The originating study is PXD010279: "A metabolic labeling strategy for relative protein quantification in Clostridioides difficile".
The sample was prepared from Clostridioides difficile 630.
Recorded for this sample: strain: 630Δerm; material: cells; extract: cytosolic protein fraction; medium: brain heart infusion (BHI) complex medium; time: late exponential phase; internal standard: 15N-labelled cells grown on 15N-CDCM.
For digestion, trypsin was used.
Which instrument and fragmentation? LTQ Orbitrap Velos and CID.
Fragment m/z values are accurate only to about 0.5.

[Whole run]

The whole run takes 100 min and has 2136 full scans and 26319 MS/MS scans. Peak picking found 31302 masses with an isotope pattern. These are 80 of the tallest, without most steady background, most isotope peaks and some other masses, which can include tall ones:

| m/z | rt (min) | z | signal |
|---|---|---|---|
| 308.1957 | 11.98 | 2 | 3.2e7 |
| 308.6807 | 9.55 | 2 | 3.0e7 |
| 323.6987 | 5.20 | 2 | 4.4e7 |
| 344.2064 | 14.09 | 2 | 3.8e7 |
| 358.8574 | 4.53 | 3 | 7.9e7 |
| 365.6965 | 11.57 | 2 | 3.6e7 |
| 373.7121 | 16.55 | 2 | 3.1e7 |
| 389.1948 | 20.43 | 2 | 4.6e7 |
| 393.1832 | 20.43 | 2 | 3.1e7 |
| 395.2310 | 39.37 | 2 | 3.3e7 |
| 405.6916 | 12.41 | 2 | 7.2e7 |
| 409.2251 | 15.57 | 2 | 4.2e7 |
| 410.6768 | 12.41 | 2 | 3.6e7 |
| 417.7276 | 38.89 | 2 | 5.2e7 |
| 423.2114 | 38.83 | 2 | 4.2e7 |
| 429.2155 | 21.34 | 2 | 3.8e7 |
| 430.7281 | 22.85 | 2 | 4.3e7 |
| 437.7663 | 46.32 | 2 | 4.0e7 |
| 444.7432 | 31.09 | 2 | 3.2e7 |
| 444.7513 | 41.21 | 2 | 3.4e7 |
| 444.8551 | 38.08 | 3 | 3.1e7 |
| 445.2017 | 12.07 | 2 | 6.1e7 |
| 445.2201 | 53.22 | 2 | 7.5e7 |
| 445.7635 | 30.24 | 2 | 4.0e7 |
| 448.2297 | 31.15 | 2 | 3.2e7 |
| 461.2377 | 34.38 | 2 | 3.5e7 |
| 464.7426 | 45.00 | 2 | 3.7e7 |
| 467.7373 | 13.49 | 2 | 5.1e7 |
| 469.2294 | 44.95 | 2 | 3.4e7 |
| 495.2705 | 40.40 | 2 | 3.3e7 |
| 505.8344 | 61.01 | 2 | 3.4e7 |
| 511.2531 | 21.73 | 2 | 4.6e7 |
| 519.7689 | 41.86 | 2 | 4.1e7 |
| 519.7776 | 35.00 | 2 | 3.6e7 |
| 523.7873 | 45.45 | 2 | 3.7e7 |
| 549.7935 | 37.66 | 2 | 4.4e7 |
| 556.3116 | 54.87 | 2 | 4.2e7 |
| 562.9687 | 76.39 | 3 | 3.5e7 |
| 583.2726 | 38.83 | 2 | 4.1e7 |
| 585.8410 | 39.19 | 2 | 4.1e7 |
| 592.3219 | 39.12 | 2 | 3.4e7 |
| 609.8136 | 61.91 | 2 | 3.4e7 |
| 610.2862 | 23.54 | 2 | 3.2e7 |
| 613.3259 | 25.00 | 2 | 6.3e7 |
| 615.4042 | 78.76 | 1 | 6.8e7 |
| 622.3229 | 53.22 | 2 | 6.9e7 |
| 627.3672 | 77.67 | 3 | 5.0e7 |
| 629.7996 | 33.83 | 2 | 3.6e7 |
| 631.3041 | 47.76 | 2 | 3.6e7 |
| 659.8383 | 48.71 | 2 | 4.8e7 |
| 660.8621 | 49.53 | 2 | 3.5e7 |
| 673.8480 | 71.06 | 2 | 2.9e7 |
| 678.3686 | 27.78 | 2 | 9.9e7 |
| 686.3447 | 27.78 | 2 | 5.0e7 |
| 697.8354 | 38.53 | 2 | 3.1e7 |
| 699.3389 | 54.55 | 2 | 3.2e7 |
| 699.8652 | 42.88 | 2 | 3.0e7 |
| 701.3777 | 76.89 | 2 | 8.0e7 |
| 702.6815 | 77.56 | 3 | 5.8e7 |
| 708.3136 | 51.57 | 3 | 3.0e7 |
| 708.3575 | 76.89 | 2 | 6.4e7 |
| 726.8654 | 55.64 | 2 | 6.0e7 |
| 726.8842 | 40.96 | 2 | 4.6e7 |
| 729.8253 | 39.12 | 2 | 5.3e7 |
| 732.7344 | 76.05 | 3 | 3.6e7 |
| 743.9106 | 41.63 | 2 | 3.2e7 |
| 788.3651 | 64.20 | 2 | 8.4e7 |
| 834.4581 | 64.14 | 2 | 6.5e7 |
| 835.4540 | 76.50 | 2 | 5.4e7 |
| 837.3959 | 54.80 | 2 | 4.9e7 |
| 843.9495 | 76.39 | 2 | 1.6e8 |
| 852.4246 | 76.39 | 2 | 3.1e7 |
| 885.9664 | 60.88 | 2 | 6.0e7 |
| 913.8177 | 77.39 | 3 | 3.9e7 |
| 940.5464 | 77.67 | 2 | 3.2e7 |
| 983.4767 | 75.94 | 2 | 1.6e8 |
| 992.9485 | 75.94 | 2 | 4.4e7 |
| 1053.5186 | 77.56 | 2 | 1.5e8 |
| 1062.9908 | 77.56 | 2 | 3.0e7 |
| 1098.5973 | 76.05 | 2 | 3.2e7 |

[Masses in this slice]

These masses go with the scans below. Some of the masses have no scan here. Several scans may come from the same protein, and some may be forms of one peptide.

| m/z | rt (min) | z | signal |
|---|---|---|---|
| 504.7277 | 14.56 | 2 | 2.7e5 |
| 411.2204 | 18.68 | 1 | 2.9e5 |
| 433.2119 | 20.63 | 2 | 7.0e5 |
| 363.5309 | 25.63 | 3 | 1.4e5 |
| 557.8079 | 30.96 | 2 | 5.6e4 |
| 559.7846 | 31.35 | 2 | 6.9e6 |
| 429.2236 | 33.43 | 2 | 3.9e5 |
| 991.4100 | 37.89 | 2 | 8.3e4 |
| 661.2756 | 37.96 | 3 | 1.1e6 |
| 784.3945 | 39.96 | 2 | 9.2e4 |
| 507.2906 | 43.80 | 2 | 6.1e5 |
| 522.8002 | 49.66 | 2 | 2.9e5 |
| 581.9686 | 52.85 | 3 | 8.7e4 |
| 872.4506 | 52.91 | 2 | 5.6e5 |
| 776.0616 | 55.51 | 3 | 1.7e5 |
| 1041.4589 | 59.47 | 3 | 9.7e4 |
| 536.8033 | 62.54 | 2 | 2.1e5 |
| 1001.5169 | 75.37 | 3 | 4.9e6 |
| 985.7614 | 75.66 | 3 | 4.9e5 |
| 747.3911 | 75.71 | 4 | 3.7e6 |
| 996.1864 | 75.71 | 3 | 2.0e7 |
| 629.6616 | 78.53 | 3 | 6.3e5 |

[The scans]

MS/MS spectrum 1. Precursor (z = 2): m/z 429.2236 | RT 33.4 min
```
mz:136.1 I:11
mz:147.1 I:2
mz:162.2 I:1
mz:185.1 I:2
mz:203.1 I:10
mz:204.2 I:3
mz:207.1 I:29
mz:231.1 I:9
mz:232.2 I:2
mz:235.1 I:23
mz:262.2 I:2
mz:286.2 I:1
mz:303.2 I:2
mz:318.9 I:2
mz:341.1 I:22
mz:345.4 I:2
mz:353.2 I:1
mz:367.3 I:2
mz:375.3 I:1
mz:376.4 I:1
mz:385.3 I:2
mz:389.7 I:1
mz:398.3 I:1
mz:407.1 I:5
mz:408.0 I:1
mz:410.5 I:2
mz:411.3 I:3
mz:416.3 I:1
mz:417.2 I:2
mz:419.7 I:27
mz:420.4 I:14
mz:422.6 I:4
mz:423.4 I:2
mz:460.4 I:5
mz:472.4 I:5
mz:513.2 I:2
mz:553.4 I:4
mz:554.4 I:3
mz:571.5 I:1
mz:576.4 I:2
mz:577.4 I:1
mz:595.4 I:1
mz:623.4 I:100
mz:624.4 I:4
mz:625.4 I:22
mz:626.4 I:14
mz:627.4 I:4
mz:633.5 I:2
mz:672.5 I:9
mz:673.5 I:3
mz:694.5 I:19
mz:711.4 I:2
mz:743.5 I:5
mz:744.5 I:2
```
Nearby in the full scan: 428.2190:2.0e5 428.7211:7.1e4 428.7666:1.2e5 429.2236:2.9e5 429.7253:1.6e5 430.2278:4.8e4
Fragment ions:
y3 +VVK: 345.4
y4 +D: 460.4
y4++: 231.1
y5 +Y: 623.4
y6 +A: 694.5
b2 +YA: 235.1
b6: 711.4
a2: 207.1
p-H2O++: 420.4
y5 isotope: 624.4
ID: YAYDVVK, probability 0.99

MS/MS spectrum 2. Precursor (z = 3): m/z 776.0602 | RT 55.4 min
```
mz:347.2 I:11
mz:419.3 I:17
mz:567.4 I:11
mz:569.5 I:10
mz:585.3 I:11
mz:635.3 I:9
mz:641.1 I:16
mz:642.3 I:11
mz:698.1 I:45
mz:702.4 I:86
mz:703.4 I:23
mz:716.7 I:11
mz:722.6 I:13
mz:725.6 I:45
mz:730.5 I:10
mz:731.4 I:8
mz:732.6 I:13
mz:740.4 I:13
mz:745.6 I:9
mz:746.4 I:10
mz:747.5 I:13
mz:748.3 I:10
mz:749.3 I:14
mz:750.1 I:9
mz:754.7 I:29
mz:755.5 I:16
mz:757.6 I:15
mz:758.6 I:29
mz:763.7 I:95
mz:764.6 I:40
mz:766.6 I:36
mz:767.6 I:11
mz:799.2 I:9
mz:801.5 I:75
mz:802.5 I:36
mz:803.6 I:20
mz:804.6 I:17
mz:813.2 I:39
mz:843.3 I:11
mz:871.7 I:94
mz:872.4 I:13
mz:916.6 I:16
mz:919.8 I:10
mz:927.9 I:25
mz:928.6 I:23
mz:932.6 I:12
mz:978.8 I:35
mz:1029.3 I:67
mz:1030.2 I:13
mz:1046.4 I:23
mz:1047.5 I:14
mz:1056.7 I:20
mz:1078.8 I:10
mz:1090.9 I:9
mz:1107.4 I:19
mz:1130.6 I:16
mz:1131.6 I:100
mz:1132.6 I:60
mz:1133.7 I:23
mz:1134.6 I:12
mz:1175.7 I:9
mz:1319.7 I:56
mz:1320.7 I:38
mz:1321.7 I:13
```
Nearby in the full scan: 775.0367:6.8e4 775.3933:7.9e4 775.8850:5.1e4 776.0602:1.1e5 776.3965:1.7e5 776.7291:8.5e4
Fragment ions:
y7: 702.4
y8 +V: 801.5
y9 +M: 932.6
y10 +N: 1046.4
y11 +E: 1175.7
y16++: 843.3
y17++ +G: 871.7
y18++ +L: 927.9
y19++ +T: 978.8
y20++ +T: 1029.3
y21++ +V: 1078.8
y22++ +G: 1107.4
b6: 585.3
b7 +G: 642.3
b13++: 641.1
b14++ +N: 698.1
b15++ +M: 763.7
b16++ +V: 813.2
b22++: 1090.9
y6-H2O: 569.5
b6-H2O or b12-H2O++: 567.4
y7 isotope: 703.4
y8 isotope: 802.5
y10 isotope: 1047.5
ID: IGVTTLGSEHGVENMVN(+0.98)GAQLAK, probability 0.85 or IGVTTLGSEHGVENMVNGAQ(+0.98)LAK, probability 0.05

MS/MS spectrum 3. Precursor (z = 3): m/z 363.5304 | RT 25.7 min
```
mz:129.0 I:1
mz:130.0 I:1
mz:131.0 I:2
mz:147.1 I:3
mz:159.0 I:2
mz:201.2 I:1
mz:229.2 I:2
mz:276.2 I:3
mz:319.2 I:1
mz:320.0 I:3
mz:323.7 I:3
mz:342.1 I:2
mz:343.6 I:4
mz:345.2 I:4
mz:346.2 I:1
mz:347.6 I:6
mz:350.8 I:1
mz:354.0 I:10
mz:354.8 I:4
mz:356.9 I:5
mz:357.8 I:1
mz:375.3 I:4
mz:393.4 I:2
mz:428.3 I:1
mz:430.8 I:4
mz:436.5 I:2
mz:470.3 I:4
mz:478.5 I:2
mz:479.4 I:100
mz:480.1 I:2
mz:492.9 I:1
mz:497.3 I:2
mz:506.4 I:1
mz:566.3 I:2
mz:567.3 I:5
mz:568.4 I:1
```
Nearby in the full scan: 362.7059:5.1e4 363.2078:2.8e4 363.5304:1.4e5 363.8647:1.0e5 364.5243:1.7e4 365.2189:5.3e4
Fragment ions:
y2 +TR: 276.2
y3 +V: 375.3
y7++: 430.8
y8++ +P: 479.4
ID: MPDKEIVTR, probability 0.98

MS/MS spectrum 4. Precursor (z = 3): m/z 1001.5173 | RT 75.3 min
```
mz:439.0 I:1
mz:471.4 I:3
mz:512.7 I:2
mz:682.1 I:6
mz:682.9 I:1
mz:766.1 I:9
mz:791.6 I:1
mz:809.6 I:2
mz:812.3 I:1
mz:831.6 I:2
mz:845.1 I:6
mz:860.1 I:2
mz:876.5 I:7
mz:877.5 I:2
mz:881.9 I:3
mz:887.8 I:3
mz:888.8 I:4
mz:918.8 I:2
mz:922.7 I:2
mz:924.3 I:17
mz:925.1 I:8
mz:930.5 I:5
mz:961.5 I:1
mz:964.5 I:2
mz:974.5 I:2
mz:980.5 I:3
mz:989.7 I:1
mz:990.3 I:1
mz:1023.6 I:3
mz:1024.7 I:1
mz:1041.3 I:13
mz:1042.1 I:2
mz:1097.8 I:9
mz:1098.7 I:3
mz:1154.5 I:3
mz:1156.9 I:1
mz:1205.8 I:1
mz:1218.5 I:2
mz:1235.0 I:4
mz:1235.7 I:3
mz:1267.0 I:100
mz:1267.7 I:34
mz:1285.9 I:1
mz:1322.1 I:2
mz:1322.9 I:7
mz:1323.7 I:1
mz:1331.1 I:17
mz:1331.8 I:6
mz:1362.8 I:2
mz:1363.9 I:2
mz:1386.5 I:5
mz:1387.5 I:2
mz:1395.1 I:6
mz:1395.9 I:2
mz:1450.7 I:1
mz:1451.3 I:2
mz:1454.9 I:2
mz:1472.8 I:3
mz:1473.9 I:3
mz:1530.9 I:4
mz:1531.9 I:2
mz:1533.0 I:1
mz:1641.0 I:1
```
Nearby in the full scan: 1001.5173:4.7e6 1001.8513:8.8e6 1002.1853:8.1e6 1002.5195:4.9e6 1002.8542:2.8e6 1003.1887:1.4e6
Fragment ions:
y7: 876.5
y8 +F: 1023.6
y11 +PEL: 1362.8
y11++: 682.1
y13 +PA: 1530.9
y13++: 766.1
y16++ +GGM: 888.8
y17++ +A: 924.3
y19++ +SF: 1041.3
y20++ +I: 1097.8
y21++ +I: 1154.5
y23++ +PQ: 1267.0
y24++ +Q: 1331.1
y24+++: 887.8
y25++ +Q: 1395.1
y25+++: 930.5
b4: 471.4
b8: 922.7
b14: 1472.8
b12-NH3: 1267.7
b14-H2O: 1454.9
y7 isotope: 877.5
y8 isotope: 1024.7
y11 isotope: 1363.9
b14 isotope: 1473.9
y13 isotope: 1531.9
ID: LTQQPQIISFAGGMPAPELFPVEEM(+15.99)KK, probability 0.99

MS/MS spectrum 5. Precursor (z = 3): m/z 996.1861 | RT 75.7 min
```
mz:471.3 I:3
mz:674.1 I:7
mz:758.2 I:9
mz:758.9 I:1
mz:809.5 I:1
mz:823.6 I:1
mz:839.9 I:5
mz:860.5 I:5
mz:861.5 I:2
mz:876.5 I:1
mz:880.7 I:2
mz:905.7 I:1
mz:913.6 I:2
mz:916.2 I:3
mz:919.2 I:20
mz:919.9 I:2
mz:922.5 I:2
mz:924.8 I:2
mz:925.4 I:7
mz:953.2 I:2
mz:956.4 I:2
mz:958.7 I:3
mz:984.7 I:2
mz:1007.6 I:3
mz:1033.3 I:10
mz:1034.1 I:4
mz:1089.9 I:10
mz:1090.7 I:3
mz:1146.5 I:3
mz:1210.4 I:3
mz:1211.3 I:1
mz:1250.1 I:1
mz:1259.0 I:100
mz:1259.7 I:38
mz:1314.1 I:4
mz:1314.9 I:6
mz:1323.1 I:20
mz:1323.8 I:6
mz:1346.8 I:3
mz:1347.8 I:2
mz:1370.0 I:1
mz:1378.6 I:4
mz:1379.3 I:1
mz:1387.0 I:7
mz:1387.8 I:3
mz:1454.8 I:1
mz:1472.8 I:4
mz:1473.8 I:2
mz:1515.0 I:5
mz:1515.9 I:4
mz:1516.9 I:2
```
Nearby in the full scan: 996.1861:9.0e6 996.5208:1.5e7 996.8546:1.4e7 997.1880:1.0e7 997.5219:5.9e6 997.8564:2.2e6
Against scan 4, the neutral mass is about 15.99 Da lighter. Recurring here: scan 4's b4, b8 and b14. Shifted by that mass, divided by the ion's charge: scan 4's y7 to 860.5, y8 to 1007.6, y11 to 1346.8, y11++ to 674.1, y13 to 1515.0.
Fragment ions:
y7: 860.5
y8 +F: 1007.6
y11 +PEL: 1346.8
y11++: 674.1
y13 +PA: 1515.0
y13++: 758.2
y17++: 916.2
y19++ +SF: 1033.3
y20++ +I: 1089.9
y22++ +QI: 1210.4
y23++ +P: 1259.0
y24++ +Q: 1323.1
y25++ +Q: 1387.0
y26+++ +T: 958.7
b4: 471.3
b8: 922.5
b14: 1472.8
y25-H2O+++ or y25-NH3+++: 919.2
y7 isotope: 861.5
y11 isotope: 1347.8
b14 isotope: 1473.8
y13 isotope: 1515.9
ID: LTQQPQIISFAGGMPAPELFPVEEMKK, probability 0.99

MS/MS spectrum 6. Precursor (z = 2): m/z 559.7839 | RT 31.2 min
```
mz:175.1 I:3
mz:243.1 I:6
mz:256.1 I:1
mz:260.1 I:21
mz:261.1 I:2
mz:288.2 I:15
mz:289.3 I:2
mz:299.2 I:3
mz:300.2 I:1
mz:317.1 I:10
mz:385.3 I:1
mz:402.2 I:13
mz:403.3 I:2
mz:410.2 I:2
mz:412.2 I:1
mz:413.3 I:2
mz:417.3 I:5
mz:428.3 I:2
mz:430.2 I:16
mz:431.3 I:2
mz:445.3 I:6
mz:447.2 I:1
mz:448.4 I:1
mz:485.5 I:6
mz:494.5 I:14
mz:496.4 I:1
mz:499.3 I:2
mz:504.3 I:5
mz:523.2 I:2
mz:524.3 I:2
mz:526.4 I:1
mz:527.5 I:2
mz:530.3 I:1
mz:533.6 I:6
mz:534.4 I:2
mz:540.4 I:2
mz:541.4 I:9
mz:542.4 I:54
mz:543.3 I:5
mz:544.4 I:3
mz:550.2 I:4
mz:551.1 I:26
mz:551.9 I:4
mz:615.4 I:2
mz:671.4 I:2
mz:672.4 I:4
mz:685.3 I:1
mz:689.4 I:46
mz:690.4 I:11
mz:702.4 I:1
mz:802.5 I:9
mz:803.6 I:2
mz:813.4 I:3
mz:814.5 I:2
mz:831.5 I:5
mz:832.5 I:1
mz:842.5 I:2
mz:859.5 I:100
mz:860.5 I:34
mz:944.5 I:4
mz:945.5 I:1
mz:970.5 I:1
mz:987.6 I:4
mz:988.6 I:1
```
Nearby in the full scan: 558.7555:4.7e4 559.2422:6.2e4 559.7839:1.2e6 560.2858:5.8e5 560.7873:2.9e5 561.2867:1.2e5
Fragment ions:
y1 +R: 175.1
y2 +I: 288.2
y3 +E: 417.3
y4 +S: 504.3
y6 +QG: 689.4
y7 +L: 802.5
y8 +G: 859.5
y9 +Q: 987.6
y9++: 494.5
b2 +MQ: 260.1
b3 +G: 317.1
b4 +L: 430.2
b8: 831.5
b9 +I: 944.5
y6-NH3: 672.4
b2-NH3: 243.1
b3-H2O: 299.2
b5-H2O: 540.4
b5-NH3: 541.4
b8-H2O: 813.4
a4: 402.2
p-H2O++: 551.1
b4 isotope: 431.3
y6 isotope: 690.4
y7 isotope: 803.6
b8-H2O isotope: 814.5
b8 isotope: 832.5
y8 isotope: 860.5
b9 isotope: 945.5
y9 isotope: 988.6
ID: MQGLQGSEIR, probability 0.99

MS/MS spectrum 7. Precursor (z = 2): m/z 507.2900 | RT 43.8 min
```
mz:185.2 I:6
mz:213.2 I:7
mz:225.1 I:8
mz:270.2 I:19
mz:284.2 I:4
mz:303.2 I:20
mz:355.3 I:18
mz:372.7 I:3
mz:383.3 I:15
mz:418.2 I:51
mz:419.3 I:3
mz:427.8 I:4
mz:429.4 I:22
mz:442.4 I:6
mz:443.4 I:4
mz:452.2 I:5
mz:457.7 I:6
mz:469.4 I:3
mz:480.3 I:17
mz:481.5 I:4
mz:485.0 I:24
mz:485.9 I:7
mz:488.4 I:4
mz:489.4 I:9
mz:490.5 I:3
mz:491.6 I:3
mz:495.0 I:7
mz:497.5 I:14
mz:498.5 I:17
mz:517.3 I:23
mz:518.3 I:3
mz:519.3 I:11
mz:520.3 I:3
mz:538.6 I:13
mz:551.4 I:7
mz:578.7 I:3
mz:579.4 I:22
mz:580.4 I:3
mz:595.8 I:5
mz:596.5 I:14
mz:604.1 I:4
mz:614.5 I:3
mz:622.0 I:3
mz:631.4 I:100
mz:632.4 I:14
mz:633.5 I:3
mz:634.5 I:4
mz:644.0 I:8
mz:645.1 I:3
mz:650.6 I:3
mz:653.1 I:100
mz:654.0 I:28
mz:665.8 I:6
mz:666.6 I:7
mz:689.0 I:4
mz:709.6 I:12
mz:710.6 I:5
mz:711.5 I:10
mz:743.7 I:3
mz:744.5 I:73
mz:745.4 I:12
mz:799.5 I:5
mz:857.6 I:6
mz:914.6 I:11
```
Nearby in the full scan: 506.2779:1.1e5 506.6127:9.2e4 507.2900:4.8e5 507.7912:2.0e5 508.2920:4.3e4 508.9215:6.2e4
Fragment ions:
y3 +GAR: 303.2
y4 +D: 418.2
y5 +V: 517.3
y6 +N: 631.4
y7 +L: 744.5
y7++: 372.7
y8 +I: 857.6
y8++: 429.4
y9 +G: 914.6
b3 +VGI: 270.2
b4 +L: 383.3
b6 +NV: 596.5
b7 +D: 711.5
b5-NH3: 480.3
b6-NH3: 579.4
a4: 355.3
p-H2O++: 498.5
y4 isotope: 419.3
b5-NH3 isotope: 481.5
y5 isotope: 518.3
b6-NH3 isotope: 580.4
y6 isotope: 632.4
y7 isotope: 745.4
ID: VGILNVDGAR, probability 0.99

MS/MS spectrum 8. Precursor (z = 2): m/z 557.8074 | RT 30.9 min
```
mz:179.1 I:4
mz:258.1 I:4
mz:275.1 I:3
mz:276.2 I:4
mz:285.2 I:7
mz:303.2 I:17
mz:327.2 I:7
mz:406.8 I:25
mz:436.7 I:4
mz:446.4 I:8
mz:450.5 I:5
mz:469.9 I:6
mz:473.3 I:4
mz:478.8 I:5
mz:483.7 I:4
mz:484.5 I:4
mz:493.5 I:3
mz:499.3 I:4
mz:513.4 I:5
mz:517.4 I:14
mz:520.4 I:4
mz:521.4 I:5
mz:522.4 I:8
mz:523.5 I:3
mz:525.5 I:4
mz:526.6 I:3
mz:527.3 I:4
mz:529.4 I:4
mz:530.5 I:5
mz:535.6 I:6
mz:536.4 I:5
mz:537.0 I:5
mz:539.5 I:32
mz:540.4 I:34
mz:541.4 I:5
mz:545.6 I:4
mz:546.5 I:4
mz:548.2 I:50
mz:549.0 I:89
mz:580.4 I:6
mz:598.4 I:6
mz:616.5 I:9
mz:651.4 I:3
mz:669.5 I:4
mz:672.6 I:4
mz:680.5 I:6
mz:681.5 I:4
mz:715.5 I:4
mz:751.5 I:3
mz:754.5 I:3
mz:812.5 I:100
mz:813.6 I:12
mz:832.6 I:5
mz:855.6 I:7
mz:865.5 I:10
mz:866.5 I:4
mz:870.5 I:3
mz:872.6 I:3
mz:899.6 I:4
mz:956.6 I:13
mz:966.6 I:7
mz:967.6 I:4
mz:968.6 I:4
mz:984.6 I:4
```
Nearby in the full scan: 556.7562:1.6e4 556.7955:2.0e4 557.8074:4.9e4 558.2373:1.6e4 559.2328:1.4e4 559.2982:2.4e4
Fragment ions:
y4: 446.4
y5 +A: 517.4
y6 +V: 616.5
y7 +V: 715.5
y8 +P: 812.5
y8++: 406.8
y9 +S: 899.6
y10 +G: 956.6
y11++ +S: 522.4
b4: 303.2
b7 +PVV: 598.4
b8 +A: 669.5
b10 +N(+0.98)A: 855.6
b11 +L: 968.6
b4-H2O: 285.2
b7-H2O: 580.4
b8-H2O: 651.4
a4: 275.1
p-H2O++: 549.0
y8 isotope: 813.6
ID: ASGSPVVAN(+0.98)ALK, probability 0.95

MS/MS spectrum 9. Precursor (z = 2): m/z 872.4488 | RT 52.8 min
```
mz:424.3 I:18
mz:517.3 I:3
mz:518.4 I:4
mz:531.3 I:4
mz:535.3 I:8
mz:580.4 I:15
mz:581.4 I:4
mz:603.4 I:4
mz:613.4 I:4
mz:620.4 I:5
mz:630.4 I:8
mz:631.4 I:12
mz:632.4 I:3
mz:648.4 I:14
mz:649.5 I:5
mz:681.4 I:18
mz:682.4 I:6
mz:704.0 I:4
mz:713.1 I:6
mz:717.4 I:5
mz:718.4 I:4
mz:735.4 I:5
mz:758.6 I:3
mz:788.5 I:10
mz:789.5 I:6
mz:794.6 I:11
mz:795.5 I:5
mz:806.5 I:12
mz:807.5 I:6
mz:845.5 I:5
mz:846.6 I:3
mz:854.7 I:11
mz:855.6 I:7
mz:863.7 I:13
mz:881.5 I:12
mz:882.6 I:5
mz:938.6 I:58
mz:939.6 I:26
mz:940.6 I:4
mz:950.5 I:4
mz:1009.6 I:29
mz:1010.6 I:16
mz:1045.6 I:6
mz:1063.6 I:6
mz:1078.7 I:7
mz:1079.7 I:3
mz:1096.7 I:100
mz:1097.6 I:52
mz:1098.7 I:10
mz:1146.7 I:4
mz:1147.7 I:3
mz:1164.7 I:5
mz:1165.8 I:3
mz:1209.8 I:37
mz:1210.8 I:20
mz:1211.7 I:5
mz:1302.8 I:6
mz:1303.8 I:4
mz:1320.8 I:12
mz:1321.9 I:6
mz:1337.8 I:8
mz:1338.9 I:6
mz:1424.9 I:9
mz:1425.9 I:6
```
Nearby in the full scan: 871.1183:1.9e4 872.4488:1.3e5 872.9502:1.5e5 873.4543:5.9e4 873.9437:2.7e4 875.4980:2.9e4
Fragment ions:
y4: 424.3
y6 +GV: 580.4
y7 +T: 681.4
y8 +L: 794.6
y9 +S: 881.5
y10 +G: 938.6
y11 +A: 1009.6
y12 +S: 1096.7
y13 +I: 1209.8
y14 +Q: 1337.8
y15 +S: 1424.9
y15++: 713.1
b5: 535.3
b6 +I: 648.4
b7 +S: 735.4
b8 +A: 806.5
b10 +GS: 950.5
b11 +L: 1063.6
b12 +T: 1164.7
b14 +GV: 1320.8
y12-H2O: 1078.7
b5-H2O: 517.3
b5-NH3: 518.4
b6-H2O: 630.4
b6-NH3: 631.4
b7-H2O: 717.4
b8-H2O: 788.5
b9-H2O: 845.5
b11-H2O: 1045.6
b12-H2O: 1146.7
b14-H2O: 1302.8
a6: 620.4
y6 isotope: 581.4
b6-NH3 isotope: 632.4
b6 isotope: 649.5
y7 isotope: 682.4
y8 isotope: 795.5
b8 isotope: 807.5
y9 isotope: 882.6
y10 isotope: 939.6
y11 isotope: 1010.6
y12 isotope: 1097.6
b12 isotope: 1165.8
y13 isotope: 1210.8
b14 isotope: 1321.9
y14 isotope: 1338.9
y15 isotope: 1425.9
ID: YGVSQISAGSLTGVGGYK, probability 0.99

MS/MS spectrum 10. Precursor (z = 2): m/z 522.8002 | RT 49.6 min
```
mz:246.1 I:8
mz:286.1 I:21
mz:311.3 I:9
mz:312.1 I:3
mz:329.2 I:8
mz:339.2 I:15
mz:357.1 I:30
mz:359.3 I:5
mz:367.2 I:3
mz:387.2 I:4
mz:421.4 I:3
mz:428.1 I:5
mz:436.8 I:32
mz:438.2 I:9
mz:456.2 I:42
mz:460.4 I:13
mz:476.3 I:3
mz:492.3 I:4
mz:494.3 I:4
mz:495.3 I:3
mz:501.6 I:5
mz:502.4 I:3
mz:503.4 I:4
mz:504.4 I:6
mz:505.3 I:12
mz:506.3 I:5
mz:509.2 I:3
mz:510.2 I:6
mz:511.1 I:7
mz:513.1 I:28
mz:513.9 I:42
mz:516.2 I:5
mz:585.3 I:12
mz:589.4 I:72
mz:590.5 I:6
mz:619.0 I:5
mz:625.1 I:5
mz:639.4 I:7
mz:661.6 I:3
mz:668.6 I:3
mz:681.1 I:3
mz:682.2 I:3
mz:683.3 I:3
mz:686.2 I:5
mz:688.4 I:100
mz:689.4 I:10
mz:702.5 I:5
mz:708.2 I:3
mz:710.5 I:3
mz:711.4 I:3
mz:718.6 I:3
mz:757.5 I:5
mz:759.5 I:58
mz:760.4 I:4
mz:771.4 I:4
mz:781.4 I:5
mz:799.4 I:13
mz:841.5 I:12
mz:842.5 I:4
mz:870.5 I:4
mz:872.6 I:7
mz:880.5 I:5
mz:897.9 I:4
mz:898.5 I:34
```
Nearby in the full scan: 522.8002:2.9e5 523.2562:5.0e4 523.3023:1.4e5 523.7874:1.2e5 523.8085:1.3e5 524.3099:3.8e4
Fragment ions:
y2 +VK: 246.1
y3 +L: 359.3
y4 +T: 460.4
y5 +E: 589.4
y6 +V: 688.4
y7 +A: 759.5
y8 +L: 872.6
y8++: 436.8
b3 +GDL: 286.1
b4 +A: 357.1
b5 +V: 456.2
b6 +E: 585.3
b7 +T: 686.2
b8 +L: 799.4
b9 +V: 898.5
b4-H2O: 339.2
b5-H2O: 438.2
b8-H2O: 781.4
b9-H2O: 880.5
a4: 329.2
a9: 870.5
p-H2O++: 513.9
y5 isotope: 590.5
y6 isotope: 689.4
y7 isotope: 760.4
ID: GDLAVETLVK, probability 0.99

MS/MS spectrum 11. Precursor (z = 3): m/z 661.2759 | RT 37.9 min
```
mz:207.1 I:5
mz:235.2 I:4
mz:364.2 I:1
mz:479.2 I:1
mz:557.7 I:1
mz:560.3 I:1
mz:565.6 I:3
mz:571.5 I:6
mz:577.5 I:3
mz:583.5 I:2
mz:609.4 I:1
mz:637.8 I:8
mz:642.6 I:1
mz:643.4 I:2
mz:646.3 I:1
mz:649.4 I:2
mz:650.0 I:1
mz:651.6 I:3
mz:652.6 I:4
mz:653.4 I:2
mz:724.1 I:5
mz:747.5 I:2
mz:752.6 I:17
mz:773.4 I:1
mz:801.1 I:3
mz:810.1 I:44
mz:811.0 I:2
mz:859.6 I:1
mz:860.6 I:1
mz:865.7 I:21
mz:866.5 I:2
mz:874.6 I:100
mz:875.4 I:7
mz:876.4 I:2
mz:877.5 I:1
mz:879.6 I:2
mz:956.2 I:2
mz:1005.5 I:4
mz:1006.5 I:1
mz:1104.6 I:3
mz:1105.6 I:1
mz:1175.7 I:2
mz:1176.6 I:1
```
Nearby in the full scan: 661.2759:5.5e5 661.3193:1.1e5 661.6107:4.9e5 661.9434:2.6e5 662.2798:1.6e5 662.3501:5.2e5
Fragment ions:
y12++: 724.1
y13++ +G: 752.6
y14++ +D: 810.1
y15++ +E: 874.6
y16++ +Y: 956.2
y16+++: 637.8
b2 +AY: 235.2
b6: 651.6
y14-H2O++: 801.1
y15-H2O++: 865.7
ID: AYEDGDNTEQFEVGDHR, probability 0.99

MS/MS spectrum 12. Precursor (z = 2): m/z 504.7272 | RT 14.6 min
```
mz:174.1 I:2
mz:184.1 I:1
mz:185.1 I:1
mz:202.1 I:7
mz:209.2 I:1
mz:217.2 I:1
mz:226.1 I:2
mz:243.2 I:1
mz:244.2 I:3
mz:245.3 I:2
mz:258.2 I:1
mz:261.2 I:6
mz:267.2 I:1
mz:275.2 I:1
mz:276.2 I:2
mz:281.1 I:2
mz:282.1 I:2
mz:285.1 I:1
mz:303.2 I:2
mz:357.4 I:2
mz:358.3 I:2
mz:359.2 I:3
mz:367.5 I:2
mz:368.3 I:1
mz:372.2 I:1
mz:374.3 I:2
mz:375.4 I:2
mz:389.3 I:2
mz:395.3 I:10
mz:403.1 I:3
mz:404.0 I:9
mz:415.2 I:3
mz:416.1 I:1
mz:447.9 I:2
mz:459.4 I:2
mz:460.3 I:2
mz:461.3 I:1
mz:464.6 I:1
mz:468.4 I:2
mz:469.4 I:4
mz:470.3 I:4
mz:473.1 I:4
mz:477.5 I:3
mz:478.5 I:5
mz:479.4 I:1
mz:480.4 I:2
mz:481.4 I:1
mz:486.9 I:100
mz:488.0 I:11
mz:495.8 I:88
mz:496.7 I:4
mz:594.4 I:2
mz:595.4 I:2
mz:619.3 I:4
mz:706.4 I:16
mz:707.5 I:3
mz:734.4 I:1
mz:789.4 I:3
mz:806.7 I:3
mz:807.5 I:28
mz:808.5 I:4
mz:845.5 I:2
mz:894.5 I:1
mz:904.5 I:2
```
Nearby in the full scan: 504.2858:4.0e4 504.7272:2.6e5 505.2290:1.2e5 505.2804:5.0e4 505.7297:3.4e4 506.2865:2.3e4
Fragment ions:
y5: 619.3
y6 +S: 706.4
y7 +T: 807.5
y7++: 404.0
b2 +NS: 202.1
b3 +T: 303.2
y7-H2O: 789.4
y7-H2O++: 395.3
p-H2O++: 495.8
y6 isotope: 707.5
y7 isotope: 808.5
ID: NSTSDDIEK, probability 0.99

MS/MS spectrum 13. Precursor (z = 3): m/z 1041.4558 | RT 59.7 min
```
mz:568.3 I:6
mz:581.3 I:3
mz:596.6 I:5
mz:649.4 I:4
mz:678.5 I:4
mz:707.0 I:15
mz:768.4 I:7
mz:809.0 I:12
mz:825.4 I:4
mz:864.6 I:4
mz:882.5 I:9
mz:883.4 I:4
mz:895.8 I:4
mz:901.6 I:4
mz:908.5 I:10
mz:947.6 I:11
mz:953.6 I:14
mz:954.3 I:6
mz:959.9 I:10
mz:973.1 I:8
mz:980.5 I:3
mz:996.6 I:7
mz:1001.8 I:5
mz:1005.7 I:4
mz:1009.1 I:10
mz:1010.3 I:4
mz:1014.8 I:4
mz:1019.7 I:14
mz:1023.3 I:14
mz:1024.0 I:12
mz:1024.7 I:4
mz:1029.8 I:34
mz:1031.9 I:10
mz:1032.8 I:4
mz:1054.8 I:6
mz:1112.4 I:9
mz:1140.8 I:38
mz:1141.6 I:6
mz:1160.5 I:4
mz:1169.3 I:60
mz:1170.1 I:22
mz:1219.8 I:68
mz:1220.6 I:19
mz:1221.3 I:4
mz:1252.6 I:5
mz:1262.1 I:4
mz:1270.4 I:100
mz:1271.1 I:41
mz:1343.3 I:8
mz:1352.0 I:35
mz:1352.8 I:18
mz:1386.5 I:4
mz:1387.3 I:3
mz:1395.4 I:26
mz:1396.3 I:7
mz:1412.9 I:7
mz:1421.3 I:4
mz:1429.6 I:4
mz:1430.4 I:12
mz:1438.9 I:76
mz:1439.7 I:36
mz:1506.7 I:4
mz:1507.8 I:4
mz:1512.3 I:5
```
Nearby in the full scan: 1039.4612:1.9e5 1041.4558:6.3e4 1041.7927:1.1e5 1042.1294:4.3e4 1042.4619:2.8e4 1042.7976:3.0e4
Fragment ions:
y4: 581.3
y7 +GED: 882.5
y10++ +PGV: 568.3
y13++ +GYG: 707.0
y15++ +GF: 809.0
y17++ +AQ: 908.5
y18++ +E: 973.1
y21++ +GDY: 1140.8
y22++ +G: 1169.3
y23++ +T: 1219.8
y24++ +T: 1270.4
y25++ +Y: 1352.0
y26++ +S: 1395.4
y27++ +S: 1438.9
y28++ +F: 1512.3
b14: 1506.7
y27-H2O+++: 953.6
b7-H2O: 768.4
y20++ or b22-H2O++: 1112.4
y7 isotope: 883.4
b14 isotope: 1507.8
ID: VFSSYTTGGDYEAQGFGYGPGVGEDYDRK, probability 0.99

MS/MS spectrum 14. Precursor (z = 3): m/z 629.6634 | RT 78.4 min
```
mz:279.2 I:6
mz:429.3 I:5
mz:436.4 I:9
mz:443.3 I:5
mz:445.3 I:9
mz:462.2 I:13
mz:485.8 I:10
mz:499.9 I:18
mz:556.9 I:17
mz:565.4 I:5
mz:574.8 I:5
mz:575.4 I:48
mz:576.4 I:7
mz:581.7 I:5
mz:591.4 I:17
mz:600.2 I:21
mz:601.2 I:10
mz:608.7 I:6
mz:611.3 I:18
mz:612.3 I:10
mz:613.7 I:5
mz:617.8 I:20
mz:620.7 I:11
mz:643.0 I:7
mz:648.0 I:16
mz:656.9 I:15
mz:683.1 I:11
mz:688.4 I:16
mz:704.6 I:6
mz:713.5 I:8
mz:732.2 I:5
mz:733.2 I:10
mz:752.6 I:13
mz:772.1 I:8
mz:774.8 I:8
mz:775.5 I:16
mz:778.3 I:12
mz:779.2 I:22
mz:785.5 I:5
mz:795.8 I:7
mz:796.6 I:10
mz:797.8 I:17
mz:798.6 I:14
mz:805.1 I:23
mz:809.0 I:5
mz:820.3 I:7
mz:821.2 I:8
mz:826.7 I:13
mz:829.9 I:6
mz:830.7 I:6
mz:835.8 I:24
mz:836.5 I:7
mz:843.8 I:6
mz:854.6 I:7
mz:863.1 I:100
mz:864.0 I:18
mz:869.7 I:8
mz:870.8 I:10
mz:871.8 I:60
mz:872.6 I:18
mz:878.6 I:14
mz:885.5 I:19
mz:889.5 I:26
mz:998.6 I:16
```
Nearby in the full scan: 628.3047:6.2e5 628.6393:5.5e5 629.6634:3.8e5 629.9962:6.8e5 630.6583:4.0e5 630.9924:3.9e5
Fragment ions:
y4: 462.2
y5 +L: 575.4
y6 +L: 688.4
y7 +S: 775.5
y8 +N: 889.5
y14++: 805.1
y15++ +F: 878.6
b2 +MF: 279.2
b7: 885.5
b7++: 443.3
b8 +I: 998.6
b8++: 499.9
b9++ +N: 556.9
b10++ +S: 600.2
b11++ +L: 656.9
b12++ +L: 713.5
b10-H2O++: 591.4
b11-H2O++: 648.0
b14-H2O++: 826.7
y8++ or y4-NH3: 445.3
y5 isotope: 576.4
ID: MFINHELINSLLEDAK, probability 0.99

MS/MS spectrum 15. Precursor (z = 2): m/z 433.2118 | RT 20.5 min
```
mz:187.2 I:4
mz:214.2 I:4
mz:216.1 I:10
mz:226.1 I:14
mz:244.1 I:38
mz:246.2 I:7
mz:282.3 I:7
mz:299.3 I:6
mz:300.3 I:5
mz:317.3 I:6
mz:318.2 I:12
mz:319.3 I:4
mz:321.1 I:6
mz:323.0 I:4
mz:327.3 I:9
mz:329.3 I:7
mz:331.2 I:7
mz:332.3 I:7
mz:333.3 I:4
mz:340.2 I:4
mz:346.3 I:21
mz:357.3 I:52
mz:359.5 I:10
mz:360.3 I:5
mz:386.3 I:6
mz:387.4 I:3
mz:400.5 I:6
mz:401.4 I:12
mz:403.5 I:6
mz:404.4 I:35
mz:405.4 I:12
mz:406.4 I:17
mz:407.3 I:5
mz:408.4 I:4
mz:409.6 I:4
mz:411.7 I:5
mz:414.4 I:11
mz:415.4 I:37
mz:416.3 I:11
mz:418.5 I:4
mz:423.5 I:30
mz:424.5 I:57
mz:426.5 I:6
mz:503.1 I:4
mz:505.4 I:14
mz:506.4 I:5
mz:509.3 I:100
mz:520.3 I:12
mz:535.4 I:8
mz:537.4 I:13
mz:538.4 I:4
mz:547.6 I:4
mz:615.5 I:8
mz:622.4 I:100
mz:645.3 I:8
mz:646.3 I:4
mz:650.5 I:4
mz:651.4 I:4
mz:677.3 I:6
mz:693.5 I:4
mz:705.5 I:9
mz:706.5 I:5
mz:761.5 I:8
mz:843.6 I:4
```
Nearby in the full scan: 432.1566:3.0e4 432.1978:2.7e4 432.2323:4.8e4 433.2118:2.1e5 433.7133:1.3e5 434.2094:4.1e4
Fragment ions:
y3 +GNR: 346.3
y4 +Y: 509.3
y5 +I: 622.4
b2 +NE: 244.1
b3 +I: 357.3
b4 +Y: 520.3
b2-H2O: 226.1
b3-NH3: 340.2
a2: 216.1
p-H2O++: 424.5
ID: NEIYGNR, probability 0.90

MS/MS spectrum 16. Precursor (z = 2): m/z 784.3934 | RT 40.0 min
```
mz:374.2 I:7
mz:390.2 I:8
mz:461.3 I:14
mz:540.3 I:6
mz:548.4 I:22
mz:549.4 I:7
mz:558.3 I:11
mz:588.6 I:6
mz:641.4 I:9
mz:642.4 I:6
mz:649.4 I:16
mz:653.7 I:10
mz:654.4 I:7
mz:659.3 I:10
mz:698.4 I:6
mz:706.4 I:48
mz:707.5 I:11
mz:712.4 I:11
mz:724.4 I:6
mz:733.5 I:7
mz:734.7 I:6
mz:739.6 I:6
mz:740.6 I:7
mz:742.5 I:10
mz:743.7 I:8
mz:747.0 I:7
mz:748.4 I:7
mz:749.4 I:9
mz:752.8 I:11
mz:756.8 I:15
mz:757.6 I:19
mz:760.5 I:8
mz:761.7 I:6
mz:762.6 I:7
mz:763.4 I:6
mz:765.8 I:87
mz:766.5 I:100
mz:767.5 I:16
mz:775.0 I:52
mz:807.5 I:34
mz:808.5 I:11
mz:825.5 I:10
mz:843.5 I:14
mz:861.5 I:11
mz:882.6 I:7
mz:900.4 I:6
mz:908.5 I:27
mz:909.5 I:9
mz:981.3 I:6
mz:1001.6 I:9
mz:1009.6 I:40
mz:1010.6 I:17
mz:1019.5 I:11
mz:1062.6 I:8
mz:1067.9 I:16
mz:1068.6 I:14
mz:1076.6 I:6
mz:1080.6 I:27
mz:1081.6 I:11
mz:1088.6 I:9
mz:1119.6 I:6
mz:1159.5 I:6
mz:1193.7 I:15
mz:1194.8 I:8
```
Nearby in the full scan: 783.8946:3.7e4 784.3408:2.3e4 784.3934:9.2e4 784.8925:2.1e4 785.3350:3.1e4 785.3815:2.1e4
Fragment ions:
y3 +TNR: 390.2
y4 +A: 461.3
y5 +S: 548.4
y6 +T: 649.4
y7 +G: 706.4
y8 +T: 807.5
y9 +T: 908.5
y10 +T: 1009.6
y11 +A: 1080.6
y12 +L: 1193.7
b3 +EMI: 374.2
b5 +LA: 558.3
b6 +T: 659.3
b7 +T: 760.5
b8 +T: 861.5
b10 +GT: 1019.5
y11-H2O: 1062.6
b5-H2O: 540.3
b6-H2O: 641.4
b7-H2O: 742.5
b8-H2O: 843.5
b10-H2O: 1001.6
b11-H2O: 1088.6
p-H2O++: 775.0
y5 isotope: 549.4
y7 isotope: 707.5
y8 isotope: 808.5
y9 isotope: 909.5
y10 isotope: 1010.6
y11 isotope: 1081.6
y12 isotope: 1194.8
ID: EMILATTTGTSATNR at M+1, probability 0.99

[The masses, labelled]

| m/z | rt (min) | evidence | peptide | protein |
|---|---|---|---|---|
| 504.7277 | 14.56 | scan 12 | NSTSDDIEK | thiH |
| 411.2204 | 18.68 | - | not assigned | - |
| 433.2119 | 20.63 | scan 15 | NEIYGNR | thiH |
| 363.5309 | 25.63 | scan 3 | MPDKEIVTR | grdD |
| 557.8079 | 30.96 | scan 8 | ASGSPVVAN(+0.98)ALK | grdD |
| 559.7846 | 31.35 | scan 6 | MQGLQGSEIR | Aminotransferase (Q181R8) |
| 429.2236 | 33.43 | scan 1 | YAYDVVK | grdD |
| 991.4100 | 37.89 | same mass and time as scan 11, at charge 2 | AYEDGDNTEQFEVGDHR | thiH |
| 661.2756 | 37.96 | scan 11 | AYEDGDNTEQFEVGDHR | thiH |
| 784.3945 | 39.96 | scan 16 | EMILATTTGTSATNR at M+1 | grdD |
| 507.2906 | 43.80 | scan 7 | VGILNVDGAR | grdD |
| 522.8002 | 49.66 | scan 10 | GDLAVETLVK | grdD |
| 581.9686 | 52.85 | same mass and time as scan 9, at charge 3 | YGVSQISAGSLTGVGGYK | thiH |
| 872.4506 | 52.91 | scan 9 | YGVSQISAGSLTGVGGYK | thiH |
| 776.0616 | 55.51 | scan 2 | IGVTTLGSEHGVENMVN(+0.98)GAQLAK (site uncertain) | grdD |
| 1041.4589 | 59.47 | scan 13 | VFSSYTTGGDYEAQGFGYGPGVGEDYDRK | grdD |
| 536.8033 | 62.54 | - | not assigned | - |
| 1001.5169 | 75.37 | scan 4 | LTQQPQIISFAGGMPAPELFPVEEM(+15.99)KK | Aminotransferase (Q181R8) |
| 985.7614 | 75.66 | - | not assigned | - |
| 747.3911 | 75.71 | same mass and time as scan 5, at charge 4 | LTQQPQIISFAGGMPAPELFPVEEMKK | Aminotransferase (Q181R8) |
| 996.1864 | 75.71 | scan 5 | LTQQPQIISFAGGMPAPELFPVEEMKK | Aminotransferase (Q181R8) |
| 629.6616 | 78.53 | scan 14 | MFINHELINSLLEDAK | thiH |

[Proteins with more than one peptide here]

- Scans 1, 2, 3, 7, 8, 10, 13 and 16: 8 peptides of Glycine reductase complex component C subunit alpha (Protein PC alpha) (grdD, Q185M1). These scans cover residues 28-50, 119-133, 158-167, 223-251, 258-276, 316-324 and 366-375 of its 381 residues.
- Scans 4, 5 and 6: 2 peptides of Aminotransferase (CD630_36640, Q181R8). These scans cover residues 9-18 and 23-49 of its 398 residues.
- Scans 9, 11, 12, 14 and 15: 5 peptides of Thiamine biosynthesis protein ThiH (thiH, Q185U4). These scans cover residues 1-25, 65-71 and 319-353 of its 458 residues.